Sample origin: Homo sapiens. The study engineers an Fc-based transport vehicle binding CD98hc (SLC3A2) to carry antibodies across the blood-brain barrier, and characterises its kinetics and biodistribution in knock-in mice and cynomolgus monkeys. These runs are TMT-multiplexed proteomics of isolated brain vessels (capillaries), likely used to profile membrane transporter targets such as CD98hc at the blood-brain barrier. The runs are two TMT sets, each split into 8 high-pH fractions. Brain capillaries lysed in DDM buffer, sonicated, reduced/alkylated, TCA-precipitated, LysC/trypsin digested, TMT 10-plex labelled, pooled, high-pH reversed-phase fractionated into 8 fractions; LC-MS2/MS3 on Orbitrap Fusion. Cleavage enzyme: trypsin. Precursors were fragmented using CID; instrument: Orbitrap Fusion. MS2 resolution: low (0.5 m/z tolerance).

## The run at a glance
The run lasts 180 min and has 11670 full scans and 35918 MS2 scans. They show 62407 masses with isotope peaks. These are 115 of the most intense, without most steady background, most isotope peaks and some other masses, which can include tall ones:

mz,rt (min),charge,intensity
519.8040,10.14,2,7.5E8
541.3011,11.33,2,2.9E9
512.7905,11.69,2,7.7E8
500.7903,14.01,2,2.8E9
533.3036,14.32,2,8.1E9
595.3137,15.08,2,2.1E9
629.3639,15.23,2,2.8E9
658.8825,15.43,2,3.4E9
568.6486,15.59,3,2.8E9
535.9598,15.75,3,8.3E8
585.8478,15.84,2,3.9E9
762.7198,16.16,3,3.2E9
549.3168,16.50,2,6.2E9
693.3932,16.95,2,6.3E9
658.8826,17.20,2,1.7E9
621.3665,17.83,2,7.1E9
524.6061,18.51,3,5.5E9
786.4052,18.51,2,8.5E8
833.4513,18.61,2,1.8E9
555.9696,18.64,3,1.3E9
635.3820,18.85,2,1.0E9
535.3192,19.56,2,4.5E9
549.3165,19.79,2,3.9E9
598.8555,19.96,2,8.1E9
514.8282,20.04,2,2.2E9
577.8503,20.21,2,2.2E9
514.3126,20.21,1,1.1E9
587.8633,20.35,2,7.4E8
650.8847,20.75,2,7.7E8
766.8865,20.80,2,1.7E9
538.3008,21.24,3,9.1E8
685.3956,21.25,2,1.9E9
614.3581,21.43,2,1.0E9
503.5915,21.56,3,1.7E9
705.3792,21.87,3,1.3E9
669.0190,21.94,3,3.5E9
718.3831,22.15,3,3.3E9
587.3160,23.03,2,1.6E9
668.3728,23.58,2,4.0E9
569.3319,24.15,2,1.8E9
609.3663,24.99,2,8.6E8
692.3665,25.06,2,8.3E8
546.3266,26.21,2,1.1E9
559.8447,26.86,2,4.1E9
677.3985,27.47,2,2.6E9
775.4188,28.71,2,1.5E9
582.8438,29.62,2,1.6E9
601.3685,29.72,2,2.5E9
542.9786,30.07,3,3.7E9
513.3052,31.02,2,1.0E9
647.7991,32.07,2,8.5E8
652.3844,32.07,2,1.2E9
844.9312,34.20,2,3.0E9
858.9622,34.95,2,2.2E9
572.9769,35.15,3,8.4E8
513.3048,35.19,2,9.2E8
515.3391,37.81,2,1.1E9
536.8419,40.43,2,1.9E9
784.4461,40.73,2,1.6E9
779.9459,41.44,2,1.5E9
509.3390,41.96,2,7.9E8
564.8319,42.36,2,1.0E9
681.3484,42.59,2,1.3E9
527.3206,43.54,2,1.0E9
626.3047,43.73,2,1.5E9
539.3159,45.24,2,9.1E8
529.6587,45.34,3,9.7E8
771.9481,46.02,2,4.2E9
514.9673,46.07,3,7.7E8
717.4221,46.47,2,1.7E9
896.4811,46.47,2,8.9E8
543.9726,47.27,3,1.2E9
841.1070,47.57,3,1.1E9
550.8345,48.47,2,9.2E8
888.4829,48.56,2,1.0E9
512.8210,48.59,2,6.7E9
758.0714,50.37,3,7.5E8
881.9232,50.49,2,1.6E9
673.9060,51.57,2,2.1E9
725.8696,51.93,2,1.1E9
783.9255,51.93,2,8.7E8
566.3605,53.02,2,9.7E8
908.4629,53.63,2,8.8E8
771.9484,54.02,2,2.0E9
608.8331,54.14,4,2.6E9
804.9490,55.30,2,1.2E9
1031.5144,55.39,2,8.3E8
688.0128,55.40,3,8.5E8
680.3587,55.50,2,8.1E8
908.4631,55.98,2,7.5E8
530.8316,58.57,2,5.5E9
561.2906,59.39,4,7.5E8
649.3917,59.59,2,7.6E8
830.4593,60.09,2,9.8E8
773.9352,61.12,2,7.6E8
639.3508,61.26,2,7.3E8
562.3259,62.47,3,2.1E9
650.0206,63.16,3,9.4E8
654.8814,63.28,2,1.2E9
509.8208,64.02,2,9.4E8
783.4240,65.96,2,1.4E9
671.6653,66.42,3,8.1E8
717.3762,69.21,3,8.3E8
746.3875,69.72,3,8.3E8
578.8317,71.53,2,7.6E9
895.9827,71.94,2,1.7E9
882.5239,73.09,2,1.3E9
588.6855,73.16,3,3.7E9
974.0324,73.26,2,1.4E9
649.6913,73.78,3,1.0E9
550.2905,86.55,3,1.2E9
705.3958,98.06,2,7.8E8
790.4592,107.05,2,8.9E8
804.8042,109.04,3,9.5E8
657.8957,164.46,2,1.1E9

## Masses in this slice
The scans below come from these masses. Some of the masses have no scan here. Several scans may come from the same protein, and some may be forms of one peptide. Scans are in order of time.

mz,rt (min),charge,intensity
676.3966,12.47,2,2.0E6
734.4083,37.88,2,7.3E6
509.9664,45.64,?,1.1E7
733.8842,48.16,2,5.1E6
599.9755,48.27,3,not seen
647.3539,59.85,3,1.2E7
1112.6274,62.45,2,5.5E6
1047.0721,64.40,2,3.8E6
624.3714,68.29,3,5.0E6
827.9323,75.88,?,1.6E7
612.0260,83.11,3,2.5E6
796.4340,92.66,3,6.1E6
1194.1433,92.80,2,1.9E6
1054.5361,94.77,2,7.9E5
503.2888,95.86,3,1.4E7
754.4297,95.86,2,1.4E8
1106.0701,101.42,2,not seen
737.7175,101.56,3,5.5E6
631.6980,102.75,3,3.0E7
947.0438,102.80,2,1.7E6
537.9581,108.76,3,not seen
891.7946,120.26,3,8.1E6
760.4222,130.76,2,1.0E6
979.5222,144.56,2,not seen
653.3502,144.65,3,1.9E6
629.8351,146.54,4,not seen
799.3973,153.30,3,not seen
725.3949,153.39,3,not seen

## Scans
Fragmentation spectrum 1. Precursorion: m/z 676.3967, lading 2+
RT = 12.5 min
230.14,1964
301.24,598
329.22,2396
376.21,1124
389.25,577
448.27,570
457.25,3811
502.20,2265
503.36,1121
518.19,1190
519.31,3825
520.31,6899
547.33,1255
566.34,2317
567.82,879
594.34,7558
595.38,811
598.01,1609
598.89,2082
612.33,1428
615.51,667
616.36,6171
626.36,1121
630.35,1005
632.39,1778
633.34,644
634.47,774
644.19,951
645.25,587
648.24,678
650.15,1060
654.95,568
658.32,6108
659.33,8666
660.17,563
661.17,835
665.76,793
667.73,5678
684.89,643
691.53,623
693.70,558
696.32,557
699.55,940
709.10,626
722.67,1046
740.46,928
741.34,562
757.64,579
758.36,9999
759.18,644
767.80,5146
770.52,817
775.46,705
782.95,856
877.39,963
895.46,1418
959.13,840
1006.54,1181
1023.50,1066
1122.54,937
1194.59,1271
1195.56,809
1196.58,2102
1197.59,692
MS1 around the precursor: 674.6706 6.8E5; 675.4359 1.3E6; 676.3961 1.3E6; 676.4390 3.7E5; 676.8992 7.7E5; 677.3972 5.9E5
Top hit: (+229.16)-VQHPNGNK(+229.16) (99%)
From: Immunoglobulin heavy constant mu (IGHM, P01871) (or a close relative)
Fragment annotation:
mz,ion
758.36,y_5
594.34,b_3
667.73,parent-H2O(2+)
457.25,b_2
329.22,b_1
566.34,a_3
895.46,y_6
547.33,y_3
1006.54,y_7-NH3
376.21,y_1
1023.50,y_7
595.38,b_3 M+1
759.18,y_5 M+1
691.53,b_4
301.24,a_1
448.27,y_6(2+)

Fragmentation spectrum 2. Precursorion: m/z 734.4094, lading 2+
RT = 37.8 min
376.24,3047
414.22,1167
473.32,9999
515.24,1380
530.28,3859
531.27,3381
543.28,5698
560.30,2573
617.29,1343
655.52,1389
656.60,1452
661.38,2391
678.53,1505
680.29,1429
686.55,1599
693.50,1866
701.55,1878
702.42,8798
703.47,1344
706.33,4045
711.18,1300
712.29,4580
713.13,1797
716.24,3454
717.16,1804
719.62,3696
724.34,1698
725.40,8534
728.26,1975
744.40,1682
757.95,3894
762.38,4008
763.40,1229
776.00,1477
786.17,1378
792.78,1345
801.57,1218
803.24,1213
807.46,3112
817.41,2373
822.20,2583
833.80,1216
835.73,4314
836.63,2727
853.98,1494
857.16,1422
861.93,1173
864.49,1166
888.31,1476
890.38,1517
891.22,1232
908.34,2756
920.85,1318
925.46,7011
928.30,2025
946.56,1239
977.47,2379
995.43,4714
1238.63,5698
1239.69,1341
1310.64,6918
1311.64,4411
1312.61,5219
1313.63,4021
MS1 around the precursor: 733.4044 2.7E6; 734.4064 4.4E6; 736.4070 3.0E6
Top hit: (+229.16)-PSEYTTSPK(+229.16) (99%)
From: Choline transporter-like protein 1 (SLC44A1, Q8WWI5)
Fragment annotation:
mz,ion
473.32,y_2
725.40,parent-H2O(2+)
925.46,y_6
543.28,b_3
995.43,b_7
706.33,b_4
762.38,y_5
807.46,b_5
376.24,y_1
908.34,b_6
560.30,y_3
661.38,y_4
977.47,b_7-H2O
744.40,y_5-H2O
890.38,b_6-H2O
515.24,a_3
763.40,y_5 M+1
414.22,b_2

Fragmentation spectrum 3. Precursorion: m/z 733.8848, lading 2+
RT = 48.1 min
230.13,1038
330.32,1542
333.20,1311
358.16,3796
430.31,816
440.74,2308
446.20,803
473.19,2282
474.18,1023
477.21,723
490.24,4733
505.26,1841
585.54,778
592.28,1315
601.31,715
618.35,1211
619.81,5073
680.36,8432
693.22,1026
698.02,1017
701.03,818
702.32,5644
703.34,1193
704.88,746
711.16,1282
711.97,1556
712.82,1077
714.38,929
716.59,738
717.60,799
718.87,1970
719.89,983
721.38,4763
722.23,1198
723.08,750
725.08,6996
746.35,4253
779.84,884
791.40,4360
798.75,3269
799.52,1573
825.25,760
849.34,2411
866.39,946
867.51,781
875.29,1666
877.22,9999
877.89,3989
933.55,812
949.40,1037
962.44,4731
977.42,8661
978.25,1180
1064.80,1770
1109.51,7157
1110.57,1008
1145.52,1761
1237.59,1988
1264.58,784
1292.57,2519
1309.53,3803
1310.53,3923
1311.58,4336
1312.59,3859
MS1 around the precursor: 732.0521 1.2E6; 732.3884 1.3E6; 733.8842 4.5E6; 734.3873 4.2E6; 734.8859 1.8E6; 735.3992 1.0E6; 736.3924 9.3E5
Top hit: (+229.16)-QFSEQQPAFR (99%)
From: Volume-regulated anion channel subunit LRRC8C (LRRC8C, Q8TDW0)
Fragment annotation:
mz,ion
977.42,b_6
1109.51,y_9
725.08,parent-H2O(2+)
721.38,b_4
490.24,y_4
962.44,y_8
746.35,y_6
358.16,b_1
1292.57,b_9
849.34,b_5
473.19,y_4-NH3
505.26,b_2
1145.52,b_8
875.29,y_7
330.32,a_1
592.28,b_3
618.35,y_5
722.23,b_4 M+1
978.25,b_6 M+1
1110.57,y_9 M+1
1264.58,a_9
477.21,a_2
601.31,y_5-NH3

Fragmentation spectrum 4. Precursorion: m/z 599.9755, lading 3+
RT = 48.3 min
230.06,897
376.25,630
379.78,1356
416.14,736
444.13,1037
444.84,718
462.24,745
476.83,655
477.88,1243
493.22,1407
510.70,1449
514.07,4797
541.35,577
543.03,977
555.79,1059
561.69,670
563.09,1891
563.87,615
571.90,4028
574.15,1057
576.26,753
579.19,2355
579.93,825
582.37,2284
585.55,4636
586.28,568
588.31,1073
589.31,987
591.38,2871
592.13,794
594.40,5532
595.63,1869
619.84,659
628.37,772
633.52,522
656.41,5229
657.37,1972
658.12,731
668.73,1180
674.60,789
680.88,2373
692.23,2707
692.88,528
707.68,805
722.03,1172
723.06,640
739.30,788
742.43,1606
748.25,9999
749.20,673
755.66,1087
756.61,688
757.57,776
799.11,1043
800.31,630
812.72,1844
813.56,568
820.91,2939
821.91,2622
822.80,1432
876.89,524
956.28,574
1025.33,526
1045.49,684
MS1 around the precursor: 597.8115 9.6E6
Top hit: (+229.16)-LEAIPNSGMDHTQR (90%)
From: Choline transporter-like protein 1 (SLC44A1, Q8WWI5)
Fragment annotation:
mz,ion
748.25,b_12(2+)
594.40,parent-H2O(3+)
656.41,y_5 or b_4
571.90,y_10(2+) or b_9(2+)
812.72,b_13(2+)
477.88,b_7(2+)
1045.49,y_9
541.35,y_4

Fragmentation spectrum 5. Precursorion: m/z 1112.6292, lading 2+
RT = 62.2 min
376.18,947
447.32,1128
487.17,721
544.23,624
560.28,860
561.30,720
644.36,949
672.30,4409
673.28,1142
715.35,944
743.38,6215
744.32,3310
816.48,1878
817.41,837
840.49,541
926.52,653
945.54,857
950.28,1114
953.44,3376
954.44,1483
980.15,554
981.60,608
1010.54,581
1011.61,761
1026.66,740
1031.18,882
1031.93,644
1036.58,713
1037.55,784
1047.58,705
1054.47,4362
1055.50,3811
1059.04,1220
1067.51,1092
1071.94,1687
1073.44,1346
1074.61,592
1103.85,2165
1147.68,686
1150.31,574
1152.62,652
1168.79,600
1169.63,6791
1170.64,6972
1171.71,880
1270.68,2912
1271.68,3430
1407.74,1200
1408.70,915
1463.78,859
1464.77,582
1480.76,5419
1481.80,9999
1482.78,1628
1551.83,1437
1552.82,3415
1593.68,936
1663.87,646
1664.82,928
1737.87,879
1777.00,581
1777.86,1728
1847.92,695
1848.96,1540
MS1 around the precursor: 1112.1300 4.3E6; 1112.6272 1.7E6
Top hit: (+229.16)-EQGQAPITPQQGQALAK(+229.16) as its M+1 isotope (45%) / (+229.16)-EQGQAPITPQQ(+0.98)GQALAK(+229.16) (20%) / (+229.16)-EQGQAPITPQQGQ(+0.98)ALAK(+229.16) (20%) / (+229.16)-EQGQAPITPQ(+0.98)QGQALAK(+229.16) (5%)
From: Rho-related GTP-binding protein RhoG (RHOG, P84095)
Fragment annotation (first sequence):
mz,ion
1169.63,y_9
743.38,b_5
1480.76,y_12
672.30,b_4
1054.47,b_8
953.44,b_7
744.32,b_5 M+1
1270.68,y_10
1103.85,parent-NH3(2+)
816.48,y_6
954.44,b_7 M+1
1551.83,y_13
1407.74,b_11
673.28,b_4 M+1
447.32,y_2
644.36,a_4
376.18,y_1
715.35,a_5
1408.70,b_11 M+1
560.28,y_3
1463.78,y_12-NH3
817.41,y_6 M+1
1037.55,b_8-NH3
1026.66,a_8
487.17,b_2
1036.58,b_8-H2O
1847.92,b_16
926.52,y_7-H2O
1152.62,y_9-NH3
1663.87,b_14
544.23,b_3
1464.77,b_12
1777.00,b_15

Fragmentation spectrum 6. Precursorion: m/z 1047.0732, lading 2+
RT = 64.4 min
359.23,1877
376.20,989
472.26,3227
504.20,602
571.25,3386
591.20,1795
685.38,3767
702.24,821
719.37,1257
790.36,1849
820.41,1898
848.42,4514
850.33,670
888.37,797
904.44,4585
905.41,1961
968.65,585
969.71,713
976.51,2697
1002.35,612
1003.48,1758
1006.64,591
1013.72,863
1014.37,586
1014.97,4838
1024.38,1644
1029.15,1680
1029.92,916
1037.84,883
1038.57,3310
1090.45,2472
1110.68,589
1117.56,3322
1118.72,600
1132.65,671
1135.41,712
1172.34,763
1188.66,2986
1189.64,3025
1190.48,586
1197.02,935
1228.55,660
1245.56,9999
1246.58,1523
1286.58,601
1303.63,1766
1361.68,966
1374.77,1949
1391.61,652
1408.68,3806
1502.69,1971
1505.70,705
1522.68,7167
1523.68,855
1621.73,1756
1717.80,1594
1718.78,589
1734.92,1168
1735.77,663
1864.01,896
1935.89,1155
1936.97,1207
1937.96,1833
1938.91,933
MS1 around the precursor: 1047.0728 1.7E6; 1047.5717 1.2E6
Top hit: (+229.16)-ELVNYGANVNAQSQK(+229.16) (99%)
From: Ankyrin-1 (ANK1, P16157)
Fragment annotation:
mz,ion
1245.56,y_10
1522.68,y_12
904.44,y_6
848.42,b_5
1408.68,y_11
685.38,b_4
571.25,b_3
1117.56,y_8
472.26,b_2
1189.64,b_9
1188.66,y_9
976.51,b_7
1090.45,b_8
1502.69,b_12
905.41,b_6
1374.77,b_11
820.41,a_5
359.23,b_1 or y_1-NH3
790.36,y_5
591.20,y_3
1303.63,b_10
1003.48,y_7
1621.73,y_13
1717.80,b_14
1246.58,y_10 M+1
719.37,y_4
1734.92,y_14
376.20,y_1
1037.84,parent-H2O(2+)
1523.68,y_12 M+1
702.24,y_4-NH3
888.37,b_6-NH3
1505.70,y_12-NH3
1735.77,y_14 M+1
1228.55,y_10-NH3
1391.61,y_11-NH3
504.20,y_2
1286.58,b_10-NH3
1118.72,y_8 M+1
1718.78,b_14 M+1
1190.48,b_9 M+1

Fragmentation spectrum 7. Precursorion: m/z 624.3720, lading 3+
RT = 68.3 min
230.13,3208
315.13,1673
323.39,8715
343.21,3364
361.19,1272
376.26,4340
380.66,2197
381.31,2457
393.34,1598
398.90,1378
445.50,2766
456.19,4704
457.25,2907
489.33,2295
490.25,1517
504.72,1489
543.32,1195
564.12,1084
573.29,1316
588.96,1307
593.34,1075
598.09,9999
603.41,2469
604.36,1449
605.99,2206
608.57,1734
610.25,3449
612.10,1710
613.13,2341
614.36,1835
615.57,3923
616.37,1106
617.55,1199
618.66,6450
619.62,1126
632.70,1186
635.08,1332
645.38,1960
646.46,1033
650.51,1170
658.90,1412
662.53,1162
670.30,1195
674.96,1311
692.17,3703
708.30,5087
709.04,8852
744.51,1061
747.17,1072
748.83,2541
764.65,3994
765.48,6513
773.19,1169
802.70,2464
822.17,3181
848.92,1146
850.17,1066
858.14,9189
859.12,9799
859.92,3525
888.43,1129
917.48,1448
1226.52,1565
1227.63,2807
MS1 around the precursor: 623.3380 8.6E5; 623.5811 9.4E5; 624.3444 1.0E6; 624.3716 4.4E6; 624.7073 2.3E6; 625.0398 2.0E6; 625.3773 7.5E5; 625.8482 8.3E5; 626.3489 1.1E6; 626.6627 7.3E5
Top hit: (+229.16)-IIPATQEEDRLK(+229.16) (99%)
From: MAGUK p55 subfamily member 3 (MPP3, Q13368)
Fragment annotation:
mz,ion
323.39,y_3(2+)
618.66,parent-H2O(3+)
708.30,y_10(2+)
456.19,b_2
376.26,y_1
764.65,y_11(2+)
692.17,b_10(2+)
343.21,b_1
445.50,y_5(2+)
748.83,b_11(2+)
489.33,y_2
645.38,y_3
315.13,a_1
1226.52,b_9
646.46,y_3 M+1

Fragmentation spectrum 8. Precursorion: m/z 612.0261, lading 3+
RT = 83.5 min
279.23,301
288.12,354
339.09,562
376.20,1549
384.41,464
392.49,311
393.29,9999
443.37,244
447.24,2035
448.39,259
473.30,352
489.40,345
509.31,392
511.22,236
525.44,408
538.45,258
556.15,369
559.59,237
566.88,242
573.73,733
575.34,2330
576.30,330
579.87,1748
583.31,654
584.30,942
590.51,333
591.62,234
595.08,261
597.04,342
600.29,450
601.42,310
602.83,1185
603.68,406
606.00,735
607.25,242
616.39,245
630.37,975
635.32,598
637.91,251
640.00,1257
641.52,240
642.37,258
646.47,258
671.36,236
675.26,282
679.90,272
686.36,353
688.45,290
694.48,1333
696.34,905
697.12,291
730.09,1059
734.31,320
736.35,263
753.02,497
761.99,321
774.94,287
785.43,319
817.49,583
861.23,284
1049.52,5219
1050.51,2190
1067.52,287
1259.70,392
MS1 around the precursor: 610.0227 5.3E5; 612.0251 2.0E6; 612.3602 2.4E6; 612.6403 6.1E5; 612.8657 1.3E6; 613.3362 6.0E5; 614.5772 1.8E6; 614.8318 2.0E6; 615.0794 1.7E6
Top hit: ISEILLDHGAPIQAK(+229.16) (99%)
From: Ankyrin-1 (ANK1, P16157)
Fragment annotation:
mz,ion
1049.52,b_10
575.34,y_3
447.24,y_2
376.20,y_1
694.48,b_13(2+)
640.00,y_10(2+)
730.09,b_14(2+)
630.37,b_12(2+)
696.34,y_11(2+)
573.73,b_11(2+)
583.31,y_9(2+)
817.49,y_13(2+)
753.02,y_12(2+)
1259.70,b_12
288.12,y_3(2+)
576.30,y_3 M+1
785.43,y_5
688.45,y_4
448.39,y_2 M+1
671.36,y_4-NH3

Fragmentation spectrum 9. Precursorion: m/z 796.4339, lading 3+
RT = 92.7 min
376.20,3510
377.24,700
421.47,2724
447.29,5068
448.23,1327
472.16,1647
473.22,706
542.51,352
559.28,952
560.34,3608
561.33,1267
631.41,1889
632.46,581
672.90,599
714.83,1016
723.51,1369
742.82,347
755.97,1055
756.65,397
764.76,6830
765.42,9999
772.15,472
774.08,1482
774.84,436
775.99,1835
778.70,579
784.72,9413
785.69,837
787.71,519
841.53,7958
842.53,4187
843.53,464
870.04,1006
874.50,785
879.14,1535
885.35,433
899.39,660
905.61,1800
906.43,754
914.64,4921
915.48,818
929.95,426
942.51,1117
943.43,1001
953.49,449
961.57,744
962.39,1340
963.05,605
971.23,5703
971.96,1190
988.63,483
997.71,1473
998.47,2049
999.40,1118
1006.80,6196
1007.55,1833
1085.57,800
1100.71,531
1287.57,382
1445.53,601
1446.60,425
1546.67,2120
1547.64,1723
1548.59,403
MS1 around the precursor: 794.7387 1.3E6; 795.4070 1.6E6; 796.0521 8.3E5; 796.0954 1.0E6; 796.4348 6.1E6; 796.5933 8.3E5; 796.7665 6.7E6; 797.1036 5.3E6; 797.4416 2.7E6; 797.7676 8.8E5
Top hit: (+229.16)-NGASPNEVSSDGTTPLAIAK(+229.16) (99%)
From: Ankyrin-1 (ANK1, P16157)
Fragment annotation:
mz,ion
841.53,y_6
764.76,b_14-H2O(2+)
1006.80,b_19(2+)
971.23,b_18(2+)
447.29,y_2
914.64,b_17(2+)
842.53,y_6 M+1
560.34,y_3
376.20,y_1
421.47,y_6(2+)
1546.67,b_14
998.47,b_8
631.41,y_4
905.61,b_17-H2O(2+)
1547.64,b_14 M+1
472.16,b_3
879.14,b_16(2+)
774.08,b_14(2+)
997.71,b_19-H2O(2+)
723.51,b_13(2+)
962.39,b_18-H2O(2+) or b_18-NH3(2+)
448.23,y_2 M+1
561.33,y_3 M+1
999.40,b_8 M+1
942.51,y_7
714.83,b_13-H2O(2+) or b_13-NH3(2+)
870.04,b_16-H2O(2+)
559.28,b_4
1085.57,b_9
473.22,b_3 M+1
377.24,y_1 M+1
899.39,b_7
1445.53,b_13
672.90,b_12(2+)
632.46,y_4 M+1
1100.71,y_9
1446.60,b_13 M+1
1287.57,b_11

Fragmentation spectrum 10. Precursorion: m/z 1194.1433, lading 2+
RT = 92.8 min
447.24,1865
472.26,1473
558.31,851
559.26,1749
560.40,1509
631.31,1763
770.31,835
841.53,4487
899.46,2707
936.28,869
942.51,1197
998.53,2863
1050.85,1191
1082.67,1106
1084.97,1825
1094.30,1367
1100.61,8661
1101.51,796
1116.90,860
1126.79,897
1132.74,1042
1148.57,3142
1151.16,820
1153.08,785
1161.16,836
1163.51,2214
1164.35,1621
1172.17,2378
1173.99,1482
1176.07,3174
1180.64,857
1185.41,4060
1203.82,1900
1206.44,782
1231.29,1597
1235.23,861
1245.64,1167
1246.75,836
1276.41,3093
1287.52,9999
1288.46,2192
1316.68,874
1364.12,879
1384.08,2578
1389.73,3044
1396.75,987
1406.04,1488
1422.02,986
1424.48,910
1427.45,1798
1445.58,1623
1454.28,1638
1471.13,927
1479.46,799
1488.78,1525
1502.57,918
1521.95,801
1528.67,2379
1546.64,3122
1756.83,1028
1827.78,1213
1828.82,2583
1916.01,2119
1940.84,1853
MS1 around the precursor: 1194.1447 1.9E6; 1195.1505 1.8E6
Same neutral mass as scan 9, at another charge and at about the same time. The peaks in common include scan 9's b_11, b_13, b_14, y_2, y_4, y_6, y_7 and y_9.
Top hit: (+229.16)-NGASPNEVSSDGTTPLAIAK(+229.16) (99%)
From: Ankyrin-1 (ANK1, P16157)
Fragment annotation:
mz,ion
1287.52,b_11
1100.61,y_9
841.53,y_6
1185.41,parent-H2O(2+)
1546.64,b_14
1389.73,y_12
998.53,b_8
899.46,b_7
1828.82,y_16
1528.67,b_14-H2O
1288.46,b_11 M+1
1916.01,y_17
447.24,y_2
1940.84,b_18
631.31,y_4
559.26,b_4
1445.58,b_13
1488.78,y_13
472.26,b_3
1827.78,b_17
942.51,y_7
1082.67,y_9-H2O
1756.83,b_16
770.31,b_6
1101.51,y_9 M+1

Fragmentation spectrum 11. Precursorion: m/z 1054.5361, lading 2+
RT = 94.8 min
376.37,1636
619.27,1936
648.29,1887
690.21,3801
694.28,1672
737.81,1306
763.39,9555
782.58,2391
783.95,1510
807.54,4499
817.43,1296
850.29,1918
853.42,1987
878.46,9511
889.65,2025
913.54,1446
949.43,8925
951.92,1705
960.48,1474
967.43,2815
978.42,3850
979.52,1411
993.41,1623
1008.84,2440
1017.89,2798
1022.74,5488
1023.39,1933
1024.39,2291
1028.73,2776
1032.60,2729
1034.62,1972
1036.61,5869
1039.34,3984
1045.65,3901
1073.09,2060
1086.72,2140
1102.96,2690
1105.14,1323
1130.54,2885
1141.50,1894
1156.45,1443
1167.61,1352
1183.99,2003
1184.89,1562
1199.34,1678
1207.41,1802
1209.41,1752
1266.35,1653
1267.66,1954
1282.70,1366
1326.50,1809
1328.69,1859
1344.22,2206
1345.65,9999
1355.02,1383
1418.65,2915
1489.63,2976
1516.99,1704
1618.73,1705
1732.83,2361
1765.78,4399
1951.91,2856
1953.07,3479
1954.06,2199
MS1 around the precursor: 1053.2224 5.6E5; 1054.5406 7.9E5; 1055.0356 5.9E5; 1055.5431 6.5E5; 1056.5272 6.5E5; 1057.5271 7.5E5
Top hit: (+229.16)-IFGTDSQYNAYNEK(+229.16) (99%)
From: Methylsterol monooxygenase 1 (MSMO1, Q15800)
Fragment annotation:
mz,ion
1345.65,y_9
763.39,b_5
949.43,y_6-H2O
1765.78,y_13
1045.65,parent-H2O(2+)
978.42,b_7
1489.63,b_11
1130.54,y_7
967.43,y_6
1732.83,b_13
853.42,y_5
619.27,y_3
850.29,b_6
1141.50,b_8
648.29,b_4
1328.69,y_9-NH3
1326.50,b_10
1618.73,y_12
376.37,y_1
960.48,b_7-H2O
979.52,b_7 M+1

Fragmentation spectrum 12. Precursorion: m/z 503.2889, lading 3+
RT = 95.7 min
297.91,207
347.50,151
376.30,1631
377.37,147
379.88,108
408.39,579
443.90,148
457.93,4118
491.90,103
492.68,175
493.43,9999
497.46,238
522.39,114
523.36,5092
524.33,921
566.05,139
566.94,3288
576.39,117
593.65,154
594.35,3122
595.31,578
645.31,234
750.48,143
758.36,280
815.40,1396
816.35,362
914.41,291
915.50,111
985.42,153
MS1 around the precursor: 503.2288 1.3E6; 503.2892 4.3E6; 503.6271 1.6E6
Top hit: (+229.16)-N(+0.98)GQDLGVAFK(+229.16) (85%) / (+229.16)-NGQ(+0.98)DLGVAFK(+229.16) (10%)
The doubt is over which residue is modified.
From: Heterogeneous nuclear ribonucleoprotein U (HNRNPU, Q00839)
Fragment annotation (first sequence):
mz,ion
493.43,b_8(2+)
523.36,y_2
457.93,b_7(2+)
566.94,b_9(2+)
594.35,y_3
376.30,y_1
815.40,b_6
524.33,y_2 M+1
408.39,b_6(2+)
595.31,y_3 M+1
816.35,b_6 M+1
914.41,b_7
758.36,b_5
497.46,parent-H2O(3+)
645.31,b_4
297.91,y_3(2+)
377.37,y_1 M+1
750.48,y_5
915.50,b_7 M+1

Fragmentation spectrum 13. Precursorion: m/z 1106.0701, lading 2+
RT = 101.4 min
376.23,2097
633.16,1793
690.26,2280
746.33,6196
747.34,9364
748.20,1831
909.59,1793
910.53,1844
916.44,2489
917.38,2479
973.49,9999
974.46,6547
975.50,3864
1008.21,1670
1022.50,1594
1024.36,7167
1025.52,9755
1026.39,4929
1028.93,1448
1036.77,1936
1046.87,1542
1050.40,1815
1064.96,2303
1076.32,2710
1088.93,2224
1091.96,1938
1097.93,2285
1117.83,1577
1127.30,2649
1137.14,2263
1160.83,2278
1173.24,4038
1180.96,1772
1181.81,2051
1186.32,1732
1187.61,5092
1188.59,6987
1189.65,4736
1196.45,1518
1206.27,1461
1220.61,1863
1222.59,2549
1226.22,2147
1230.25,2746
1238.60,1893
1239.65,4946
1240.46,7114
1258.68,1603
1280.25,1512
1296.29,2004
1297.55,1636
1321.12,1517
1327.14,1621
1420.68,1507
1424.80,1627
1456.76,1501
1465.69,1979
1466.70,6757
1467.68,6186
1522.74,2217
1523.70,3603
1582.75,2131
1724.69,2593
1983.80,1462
Top hit: (+229.16)-LC(+57.02)QDYDTIGPEGGSLK(+229.16) (99%)
From: Ankyrin-1 (ANK1, P16157)
Fragment annotation:
mz,ion
973.49,y_8
1024.36,b_6
974.46,y_8 M+1
746.33,b_4
1187.61,y_10
916.44,y_7
690.26,y_5
376.23,y_1
1465.69,y_12
1238.60,b_8
1220.61,b_8-H2O

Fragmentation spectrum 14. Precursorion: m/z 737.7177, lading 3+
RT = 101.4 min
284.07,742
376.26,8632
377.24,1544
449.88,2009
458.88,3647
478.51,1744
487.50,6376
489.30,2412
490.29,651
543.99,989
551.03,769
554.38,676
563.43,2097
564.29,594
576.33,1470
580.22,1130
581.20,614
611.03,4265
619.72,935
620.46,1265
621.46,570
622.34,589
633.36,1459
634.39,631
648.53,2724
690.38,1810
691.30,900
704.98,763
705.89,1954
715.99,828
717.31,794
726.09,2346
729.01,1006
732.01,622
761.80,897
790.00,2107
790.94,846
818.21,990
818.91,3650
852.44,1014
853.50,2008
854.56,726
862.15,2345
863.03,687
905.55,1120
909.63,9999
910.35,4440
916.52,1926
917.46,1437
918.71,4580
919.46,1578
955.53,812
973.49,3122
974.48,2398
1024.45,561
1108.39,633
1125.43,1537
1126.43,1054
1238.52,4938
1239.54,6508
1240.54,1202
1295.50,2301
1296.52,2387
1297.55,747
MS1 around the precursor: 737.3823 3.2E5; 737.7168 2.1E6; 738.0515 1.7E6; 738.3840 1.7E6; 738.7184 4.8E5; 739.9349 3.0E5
Same neutral mass as scan 13, in a different charge state and at about the same time. Shared peaks include that scan's b_6, b_8, y_1, y_5, y_7 and y_8.
Top hit: (+229.16)-LC(+57.02)QDYDTIGPEGGSLK(+229.16) (99%)
From: Ankyrin-1 (ANK1, P16157)
Fragment annotation:
mz,ion
909.63,b_15-H2O(2+)
376.26,y_1
487.50,y_8(2+)
1238.52,b_8
918.71,b_15(2+)
611.03,b_8-H2O(2+)
458.88,y_7(2+)
973.49,y_8
648.53,b_9(2+)
489.30,y_2
974.48,y_8 M+1
862.15,b_14(2+)
1295.50,b_9
790.00,b_12(2+)
916.52,y_7
690.38,y_5
377.24,y_1 M+1
1125.43,b_7
576.33,y_3
633.36,y_4
917.46,y_7 M+1
1126.43,b_7 M+1
818.21,b_13(2+)
543.99,y_9(2+)
619.72,b_8(2+)
691.30,y_5 M+1
761.80,b_11(2+)
955.53,y_8-H2O
490.29,y_2 M+1
1108.39,b_7-NH3
634.39,y_4 M+1
732.01,parent-H2O(3+)
1024.45,b_6

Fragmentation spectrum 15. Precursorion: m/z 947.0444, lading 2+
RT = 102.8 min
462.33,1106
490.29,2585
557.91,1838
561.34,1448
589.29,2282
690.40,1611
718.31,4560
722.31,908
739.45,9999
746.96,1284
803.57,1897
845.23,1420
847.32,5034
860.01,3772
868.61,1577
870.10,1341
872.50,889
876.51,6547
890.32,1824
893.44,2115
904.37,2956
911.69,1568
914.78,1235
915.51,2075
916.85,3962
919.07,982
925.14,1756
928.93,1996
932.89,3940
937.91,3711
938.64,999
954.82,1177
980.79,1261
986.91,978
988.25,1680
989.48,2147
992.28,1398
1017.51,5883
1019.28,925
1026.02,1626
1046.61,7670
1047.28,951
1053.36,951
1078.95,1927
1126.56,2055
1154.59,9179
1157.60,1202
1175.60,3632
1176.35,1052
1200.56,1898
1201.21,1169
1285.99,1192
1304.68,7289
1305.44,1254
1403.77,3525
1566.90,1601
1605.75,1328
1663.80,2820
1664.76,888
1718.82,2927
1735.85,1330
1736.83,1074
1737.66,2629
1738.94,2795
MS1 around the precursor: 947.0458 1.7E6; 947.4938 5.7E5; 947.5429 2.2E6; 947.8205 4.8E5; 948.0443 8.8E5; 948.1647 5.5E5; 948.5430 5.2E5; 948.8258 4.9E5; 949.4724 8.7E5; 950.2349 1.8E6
Top hit: (+229.16)-PYVEEGLHPQIIIR (99%)
From: T-complex protein 1 subunit eta (CCT7, Q99832)
Fragment annotation:
mz,ion
739.45,y_6
1154.59,b_8
1046.61,y_9
1304.68,y_11
876.51,y_7
1017.51,b_7
847.32,b_5
718.31,b_4
860.01,b_13(2+)
937.91,parent-H2O(2+)
1175.60,y_10
1403.77,y_12
904.37,b_6
1718.82,b_13
490.29,b_2
589.29,b_3
989.48,y_8
1126.56,a_8
803.57,b_12(2+)
690.40,a_4 or b_10(2+)
1566.90,y_13
561.34,a_3
1605.75,b_12
746.96,b_11(2+)
1157.60,y_10-H2O
462.33,a_2

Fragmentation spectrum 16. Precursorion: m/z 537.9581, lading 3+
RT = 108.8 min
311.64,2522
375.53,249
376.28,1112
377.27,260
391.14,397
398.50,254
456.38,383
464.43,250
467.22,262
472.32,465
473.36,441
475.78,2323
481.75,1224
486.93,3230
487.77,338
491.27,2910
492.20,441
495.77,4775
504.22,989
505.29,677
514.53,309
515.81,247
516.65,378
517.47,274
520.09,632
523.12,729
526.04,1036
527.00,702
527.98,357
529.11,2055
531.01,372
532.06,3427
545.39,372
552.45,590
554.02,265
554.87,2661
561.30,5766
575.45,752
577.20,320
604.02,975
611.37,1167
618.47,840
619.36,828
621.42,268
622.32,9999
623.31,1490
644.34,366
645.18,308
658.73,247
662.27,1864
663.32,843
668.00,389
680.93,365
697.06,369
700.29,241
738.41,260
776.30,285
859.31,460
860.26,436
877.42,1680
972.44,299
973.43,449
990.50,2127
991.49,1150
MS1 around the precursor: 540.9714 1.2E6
Top hit: YNILGTNTIMDK(+229.16) (99%)
From: Heterogeneous nuclear ribonucleoprotein U (HNRNPU, Q00839)
Fragment annotation:
mz,ion
622.32,y_3
561.30,b_5 or b_10(2+)
495.77,b_9(2+)
532.06,parent-H2O(3+)
486.93,b_9-H2O(2+)
491.27,y_2
554.87,y_8(2+)
311.64,y_3(2+)
475.78,y_6(2+)
990.50,b_9
662.27,b_6
877.42,b_8
623.31,y_3 M+1
611.37,y_9(2+)
991.49,b_9 M+1
376.28,y_1
504.22,b_4
663.32,b_6 M+1
492.20,y_2 M+1
391.14,b_3
668.00,y_10(2+)
644.34,b_6-H2O
776.30,b_7
377.27,y_1 M+1

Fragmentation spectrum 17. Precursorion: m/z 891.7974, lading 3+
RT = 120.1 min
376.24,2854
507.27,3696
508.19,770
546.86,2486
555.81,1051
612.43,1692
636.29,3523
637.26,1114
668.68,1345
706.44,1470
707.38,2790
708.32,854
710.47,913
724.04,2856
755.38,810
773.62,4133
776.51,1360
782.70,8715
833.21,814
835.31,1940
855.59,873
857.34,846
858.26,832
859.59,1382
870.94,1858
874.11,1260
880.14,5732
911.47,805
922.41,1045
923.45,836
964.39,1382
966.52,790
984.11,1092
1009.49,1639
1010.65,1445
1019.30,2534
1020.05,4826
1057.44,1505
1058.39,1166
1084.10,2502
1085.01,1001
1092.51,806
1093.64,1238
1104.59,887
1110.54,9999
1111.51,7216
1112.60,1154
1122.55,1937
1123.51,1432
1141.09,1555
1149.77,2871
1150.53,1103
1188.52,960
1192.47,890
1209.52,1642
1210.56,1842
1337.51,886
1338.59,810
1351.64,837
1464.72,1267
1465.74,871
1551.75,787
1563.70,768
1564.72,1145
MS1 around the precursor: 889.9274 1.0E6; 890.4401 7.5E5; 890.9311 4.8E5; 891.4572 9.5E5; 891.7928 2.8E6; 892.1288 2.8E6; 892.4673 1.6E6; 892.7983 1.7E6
Top hit: (+229.16)-YSILSESTPGSLSGTEQAEMK(+229.16) (99%)
From: Ankyrin-1 (ANK1, P16157)
Fragment annotation:
mz,ion
1110.54,b_8
782.70,y_13(2+)
1111.51,b_8 M+1
507.27,y_2
636.29,y_3
1149.77,b_20(2+)
724.04,b_12-H2O(2+)
376.24,y_1
707.38,y_4
1084.10,b_19(2+)
835.31,y_5
1122.55,y_8
1209.52,y_9
1009.49,b_7
1141.09,y_20(2+)
706.44,b_4
1123.51,y_8 M+1
964.39,y_6
776.51,b_13(2+)
1464.72,b_12
637.26,y_3 M+1
984.11,b_17(2+)
922.41,b_6
855.59,b_15(2+)
1465.74,b_12 M+1
708.32,y_4 M+1
1351.64,b_11
833.21,y_14(2+)
1092.51,b_8-H2O
1551.75,b_13
508.19,y_2 M+1
1563.70,y_13

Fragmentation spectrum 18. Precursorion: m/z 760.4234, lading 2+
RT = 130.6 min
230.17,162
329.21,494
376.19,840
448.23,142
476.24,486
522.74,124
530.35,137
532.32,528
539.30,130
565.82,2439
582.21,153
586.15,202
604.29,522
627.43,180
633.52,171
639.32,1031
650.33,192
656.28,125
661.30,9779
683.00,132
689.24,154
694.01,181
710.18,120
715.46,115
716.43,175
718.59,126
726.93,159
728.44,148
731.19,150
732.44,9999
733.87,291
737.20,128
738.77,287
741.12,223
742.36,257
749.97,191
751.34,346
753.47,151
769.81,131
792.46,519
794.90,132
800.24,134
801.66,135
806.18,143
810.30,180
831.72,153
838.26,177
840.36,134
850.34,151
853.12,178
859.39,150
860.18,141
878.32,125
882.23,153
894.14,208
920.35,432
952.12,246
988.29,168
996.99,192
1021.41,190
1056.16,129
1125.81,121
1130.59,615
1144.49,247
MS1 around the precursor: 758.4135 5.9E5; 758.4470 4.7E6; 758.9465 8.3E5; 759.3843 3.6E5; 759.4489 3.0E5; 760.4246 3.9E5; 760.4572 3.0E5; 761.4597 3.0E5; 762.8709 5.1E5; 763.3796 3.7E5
Top hit: ELFPIQMEGVK(+229.16) (99%)
From: Mitochondrial import receptor subunit TOM40 homolog (TOMM40, O96008)
Fragment annotation:
mz,ion
661.30,y_4
565.82,y_8(2+)
639.32,y_9(2+)
376.19,y_1
1130.59,y_8
532.32,y_3
792.46,y_5
920.35,y_6
751.34,parent-H2O(2+)
1144.49,b_10

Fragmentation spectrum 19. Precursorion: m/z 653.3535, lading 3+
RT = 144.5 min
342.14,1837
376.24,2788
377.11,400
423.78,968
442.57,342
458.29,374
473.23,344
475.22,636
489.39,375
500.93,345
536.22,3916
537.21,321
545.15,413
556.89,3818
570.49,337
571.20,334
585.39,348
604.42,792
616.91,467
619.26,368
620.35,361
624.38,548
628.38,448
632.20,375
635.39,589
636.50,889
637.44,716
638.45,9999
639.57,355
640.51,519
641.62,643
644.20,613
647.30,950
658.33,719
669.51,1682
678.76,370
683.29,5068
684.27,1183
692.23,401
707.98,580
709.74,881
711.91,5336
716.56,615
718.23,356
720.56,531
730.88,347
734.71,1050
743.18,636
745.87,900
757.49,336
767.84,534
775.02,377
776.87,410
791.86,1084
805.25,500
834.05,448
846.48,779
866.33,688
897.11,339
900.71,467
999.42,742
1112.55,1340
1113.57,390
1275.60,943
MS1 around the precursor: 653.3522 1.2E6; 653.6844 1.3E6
Top hit: (+229.16)-VESLPDELYFC(+57.02)K(+229.16) (90%)
From: Volume-regulated anion channel subunit LRRC8C (LRRC8C, Q8TDW0)
Fragment annotation:
mz,ion
638.45,b_9(2+)
711.91,b_10(2+)
683.29,y_3
536.22,y_2
556.89,b_8(2+)
376.24,y_1
342.14,y_3(2+)
1112.55,b_8
684.27,y_3 M+1
791.86,b_11(2+)
423.78,y_4(2+)
647.30,parent-H2O(3+)
1275.60,b_9
846.48,y_4
999.42,b_7
658.33,b_4
545.15,b_3
377.11,y_1 M+1
1113.57,b_8 M+1
458.29,b_2
537.21,y_2 M+1

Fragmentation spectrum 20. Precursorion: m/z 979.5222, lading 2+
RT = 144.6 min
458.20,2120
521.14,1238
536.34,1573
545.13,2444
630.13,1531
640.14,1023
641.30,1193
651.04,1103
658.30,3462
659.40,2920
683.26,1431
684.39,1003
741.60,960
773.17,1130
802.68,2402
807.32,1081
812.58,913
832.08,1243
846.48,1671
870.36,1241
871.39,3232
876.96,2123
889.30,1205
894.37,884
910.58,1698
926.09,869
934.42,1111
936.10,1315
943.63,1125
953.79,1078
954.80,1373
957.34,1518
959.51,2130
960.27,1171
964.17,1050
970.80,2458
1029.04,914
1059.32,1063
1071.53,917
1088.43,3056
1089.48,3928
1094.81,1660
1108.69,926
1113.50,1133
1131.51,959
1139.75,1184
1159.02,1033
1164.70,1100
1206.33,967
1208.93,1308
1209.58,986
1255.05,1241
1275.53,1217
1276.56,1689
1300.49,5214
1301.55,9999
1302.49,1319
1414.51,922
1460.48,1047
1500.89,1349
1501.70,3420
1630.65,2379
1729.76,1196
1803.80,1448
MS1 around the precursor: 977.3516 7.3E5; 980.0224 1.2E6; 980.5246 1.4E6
The same neutral mass as scan 19, at another charge and at about the same time. The peaks in common include that scan's b_2, b_3, b_4, b_9, y_2, y_3 and y_4.
Top hit: (+229.16)-VESLPDELYFC(+57.02)K(+229.16) (99%)
From: Volume-regulated anion channel subunit LRRC8C (LRRC8C, Q8TDW0)
Fragment annotation:
mz,ion
1300.49,y_8
658.30,b_4
1088.43,y_6
545.13,b_3
959.51,y_5
458.20,b_2
846.48,y_4
536.34,y_2
683.26,y_3
1500.89,y_10
870.36,b_6
1275.53,b_9
651.04,y_8(2+)
1071.53,y_6-NH3

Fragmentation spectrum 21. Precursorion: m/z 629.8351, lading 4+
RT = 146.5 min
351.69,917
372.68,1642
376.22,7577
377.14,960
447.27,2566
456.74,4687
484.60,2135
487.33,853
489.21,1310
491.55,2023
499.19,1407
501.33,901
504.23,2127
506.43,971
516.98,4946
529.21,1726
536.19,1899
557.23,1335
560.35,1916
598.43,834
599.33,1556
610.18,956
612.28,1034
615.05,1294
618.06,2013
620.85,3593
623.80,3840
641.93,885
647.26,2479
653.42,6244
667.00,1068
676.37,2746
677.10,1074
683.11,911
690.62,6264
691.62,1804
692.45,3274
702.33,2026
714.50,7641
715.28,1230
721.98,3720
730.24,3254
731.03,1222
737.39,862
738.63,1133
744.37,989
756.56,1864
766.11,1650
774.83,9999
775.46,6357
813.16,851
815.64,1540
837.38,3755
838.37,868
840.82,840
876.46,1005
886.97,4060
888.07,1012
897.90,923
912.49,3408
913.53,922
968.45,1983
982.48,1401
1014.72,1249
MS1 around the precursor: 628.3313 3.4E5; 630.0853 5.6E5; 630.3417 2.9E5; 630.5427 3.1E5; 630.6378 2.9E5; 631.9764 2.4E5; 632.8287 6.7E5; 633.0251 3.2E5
Top hit: HFPDILNMPSELQHLPEAAK(+229.16) (99%)
From: Disheveled-associated activator of morphogenesis 2 (DAAM2, Q86T65)
Fragment annotation:
mz,ion
774.83,y_12(2+)
714.50,b_19(3+)
376.22,y_1
690.62,b_18(3+)
516.98,y_12(3+)
886.97,b_15(2+)
837.38,b_7
447.27,y_2
647.26,y_4
968.45,b_8
744.37,y_5
377.14,y_1 M+1
610.18,b_5
897.90,y_14(2+)
683.11,y_10(2+)
501.33,y_3-NH3
838.37,b_7 M+1

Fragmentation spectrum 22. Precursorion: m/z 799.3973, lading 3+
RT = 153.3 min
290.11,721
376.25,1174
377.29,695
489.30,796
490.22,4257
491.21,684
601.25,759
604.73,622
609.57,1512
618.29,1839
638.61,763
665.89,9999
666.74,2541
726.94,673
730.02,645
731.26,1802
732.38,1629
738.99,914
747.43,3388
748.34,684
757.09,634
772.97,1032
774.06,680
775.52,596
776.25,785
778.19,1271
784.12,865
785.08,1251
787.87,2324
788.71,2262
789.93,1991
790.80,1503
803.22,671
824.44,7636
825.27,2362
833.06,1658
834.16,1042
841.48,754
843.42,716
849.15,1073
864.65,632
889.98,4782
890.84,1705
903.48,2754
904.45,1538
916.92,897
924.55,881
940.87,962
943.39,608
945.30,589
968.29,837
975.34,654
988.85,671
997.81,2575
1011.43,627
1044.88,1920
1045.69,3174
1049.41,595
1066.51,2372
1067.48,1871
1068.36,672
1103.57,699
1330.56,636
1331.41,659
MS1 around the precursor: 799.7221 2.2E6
Top hit: (+229.16)-EGQNANMENLYTALQSIDR (99%)
From: Ankyrin-1 (ANK1, P16157)
Fragment annotation:
mz,ion
665.89,b_10(2+)
824.44,b_13-H2O(2+)
889.98,b_14(2+)
490.22,y_4
747.43,b_11(2+)
903.48,y_8
997.81,b_16(2+)
1066.51,y_9
1067.48,y_9 M+1
618.29,y_5
731.26,y_6
904.45,y_8 M+1
609.57,b_9(2+)
601.25,y_5-NH3
290.11,y_2
843.42,b_6
1103.57,b_8
491.21,y_4 M+1
1331.41,b_10 M+1
1330.56,b_10

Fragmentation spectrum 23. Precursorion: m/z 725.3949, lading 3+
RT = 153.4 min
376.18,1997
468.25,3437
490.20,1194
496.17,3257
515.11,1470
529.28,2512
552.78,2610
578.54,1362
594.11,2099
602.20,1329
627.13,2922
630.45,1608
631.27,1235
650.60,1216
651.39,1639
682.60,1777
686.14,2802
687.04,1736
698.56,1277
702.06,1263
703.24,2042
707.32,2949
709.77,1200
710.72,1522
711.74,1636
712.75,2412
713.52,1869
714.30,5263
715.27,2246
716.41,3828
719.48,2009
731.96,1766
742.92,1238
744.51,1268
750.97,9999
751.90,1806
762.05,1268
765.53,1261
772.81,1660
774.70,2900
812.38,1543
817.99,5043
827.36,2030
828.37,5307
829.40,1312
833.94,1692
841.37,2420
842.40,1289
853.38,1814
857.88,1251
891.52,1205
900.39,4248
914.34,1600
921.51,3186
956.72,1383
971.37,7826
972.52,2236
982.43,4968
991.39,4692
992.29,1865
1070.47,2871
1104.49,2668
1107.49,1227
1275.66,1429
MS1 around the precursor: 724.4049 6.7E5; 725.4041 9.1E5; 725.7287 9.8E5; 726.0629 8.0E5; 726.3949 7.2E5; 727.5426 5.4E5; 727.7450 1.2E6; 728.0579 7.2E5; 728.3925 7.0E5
Top hit: (+229.16)-NLEELYLVGSLSHDISR (99%)
From: Volume-regulated anion channel subunit LRRC8C (LRRC8C, Q8TDW0)
Fragment annotation:
mz,ion
971.37,y_9
828.37,b_5
714.30,y_6
991.39,b_6
900.39,b_14(2+)
496.17,b_6(2+)
627.13,y_5
1070.47,y_10
1104.49,b_7
972.52,y_9 M+1
827.36,y_7
719.48,parent-H2O(3+)
992.29,b_6 M+1
833.94,b_13-H2O(2+)
914.34,y_8
602.20,b_8(2+)
829.40,b_5 M+1
891.52,b_14-H2O(2+)
490.20,y_4

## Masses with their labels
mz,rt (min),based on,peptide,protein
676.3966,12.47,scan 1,(+229.16)-VQHPNGNK(+229.16),IGHM (or a close relative)
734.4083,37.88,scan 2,(+229.16)-PSEYTTSPK(+229.16),SLC44A1
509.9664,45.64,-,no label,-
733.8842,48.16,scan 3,(+229.16)-QFSEQQPAFR,LRRC8C
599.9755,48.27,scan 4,(+229.16)-LEAIPNSGMDHTQR,SLC44A1
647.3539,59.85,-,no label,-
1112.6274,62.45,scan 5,(+229.16)-EQGQAPITPQQGQALAK(+229.16) as its M+1 isotope (modification uncertain),RHOG
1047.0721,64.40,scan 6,(+229.16)-ELVNYGANVNAQSQK(+229.16),ANK1
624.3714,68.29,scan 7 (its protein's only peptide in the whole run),(+229.16)-IIPATQEEDRLK(+229.16),MPP3 (rests on one peptide)
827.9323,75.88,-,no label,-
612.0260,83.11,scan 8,ISEILLDHGAPIQAK(+229.16),ANK1
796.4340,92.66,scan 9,(+229.16)-NGASPNEVSSDGTTPLAIAK(+229.16),ANK1
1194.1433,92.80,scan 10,(+229.16)-NGASPNEVSSDGTTPLAIAK(+229.16),ANK1
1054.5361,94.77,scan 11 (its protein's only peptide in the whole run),(+229.16)-IFGTDSQYNAYNEK(+229.16),MSMO1 (rests on one peptide)
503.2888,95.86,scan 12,(+229.16)-N(+0.98)GQDLGVAFK(+229.16) (site uncertain),HNRNPU
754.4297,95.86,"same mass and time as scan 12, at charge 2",(+229.16)-N(+0.98)GQDLGVAFK(+229.16) (site uncertain),HNRNPU
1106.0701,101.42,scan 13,(+229.16)-LC(+57.02)QDYDTIGPEGGSLK(+229.16),ANK1
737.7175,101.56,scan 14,(+229.16)-LC(+57.02)QDYDTIGPEGGSLK(+229.16),ANK1
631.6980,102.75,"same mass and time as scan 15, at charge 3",(+229.16)-PYVEEGLHPQIIIR,CCT7
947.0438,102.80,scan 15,(+229.16)-PYVEEGLHPQIIIR,CCT7
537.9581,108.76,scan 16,YNILGTNTIMDK(+229.16),HNRNPU
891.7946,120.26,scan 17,(+229.16)-YSILSESTPGSLSGTEQAEMK(+229.16),ANK1
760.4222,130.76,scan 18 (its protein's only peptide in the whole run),ELFPIQMEGVK(+229.16),TOMM40 (rests on one peptide)
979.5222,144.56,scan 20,(+229.16)-VESLPDELYFC(+57.02)K(+229.16),LRRC8C
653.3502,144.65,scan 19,(+229.16)-VESLPDELYFC(+57.02)K(+229.16),LRRC8C
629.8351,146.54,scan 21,HFPDILNMPSELQHLPEAAK(+229.16),DAAM2
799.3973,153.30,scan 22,(+229.16)-EGQNANMENLYTALQSIDR,ANK1
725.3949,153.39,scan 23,(+229.16)-NLEELYLVGSLSHDISR,LRRC8C

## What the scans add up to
- Scans 2 and 4: 2 peptides of Choline transporter-like protein 1 (SLC44A1, Q8WWI5). These scans cover residues 76-89 and 146-154 of its 657 residues.
- Scans 3, 19, 20 and 23: 3 peptides of Volume-regulated anion channel subunit LRRC8C (LRRC8C, Q8TDW0). These scans cover residues 9-18, 515-531 and 718-729 of its 803 residues.
- Scans 6, 8, 9, 10, 13, 14, 17 and 22: 6 peptides of Ankyrin-1 (ANK1, P16157). These scans cover residues 96-110, 287-301, 756-775, 1069-1084, 1386-1406 and 1458-1476 of its 1881 residues.
- Scans 12 and 16: 2 peptides of Heterogeneous nuclear ribonucleoprotein U (HNRNPU, Q00839). These scans cover residues 424-433 and 525-536 of its 825 residues.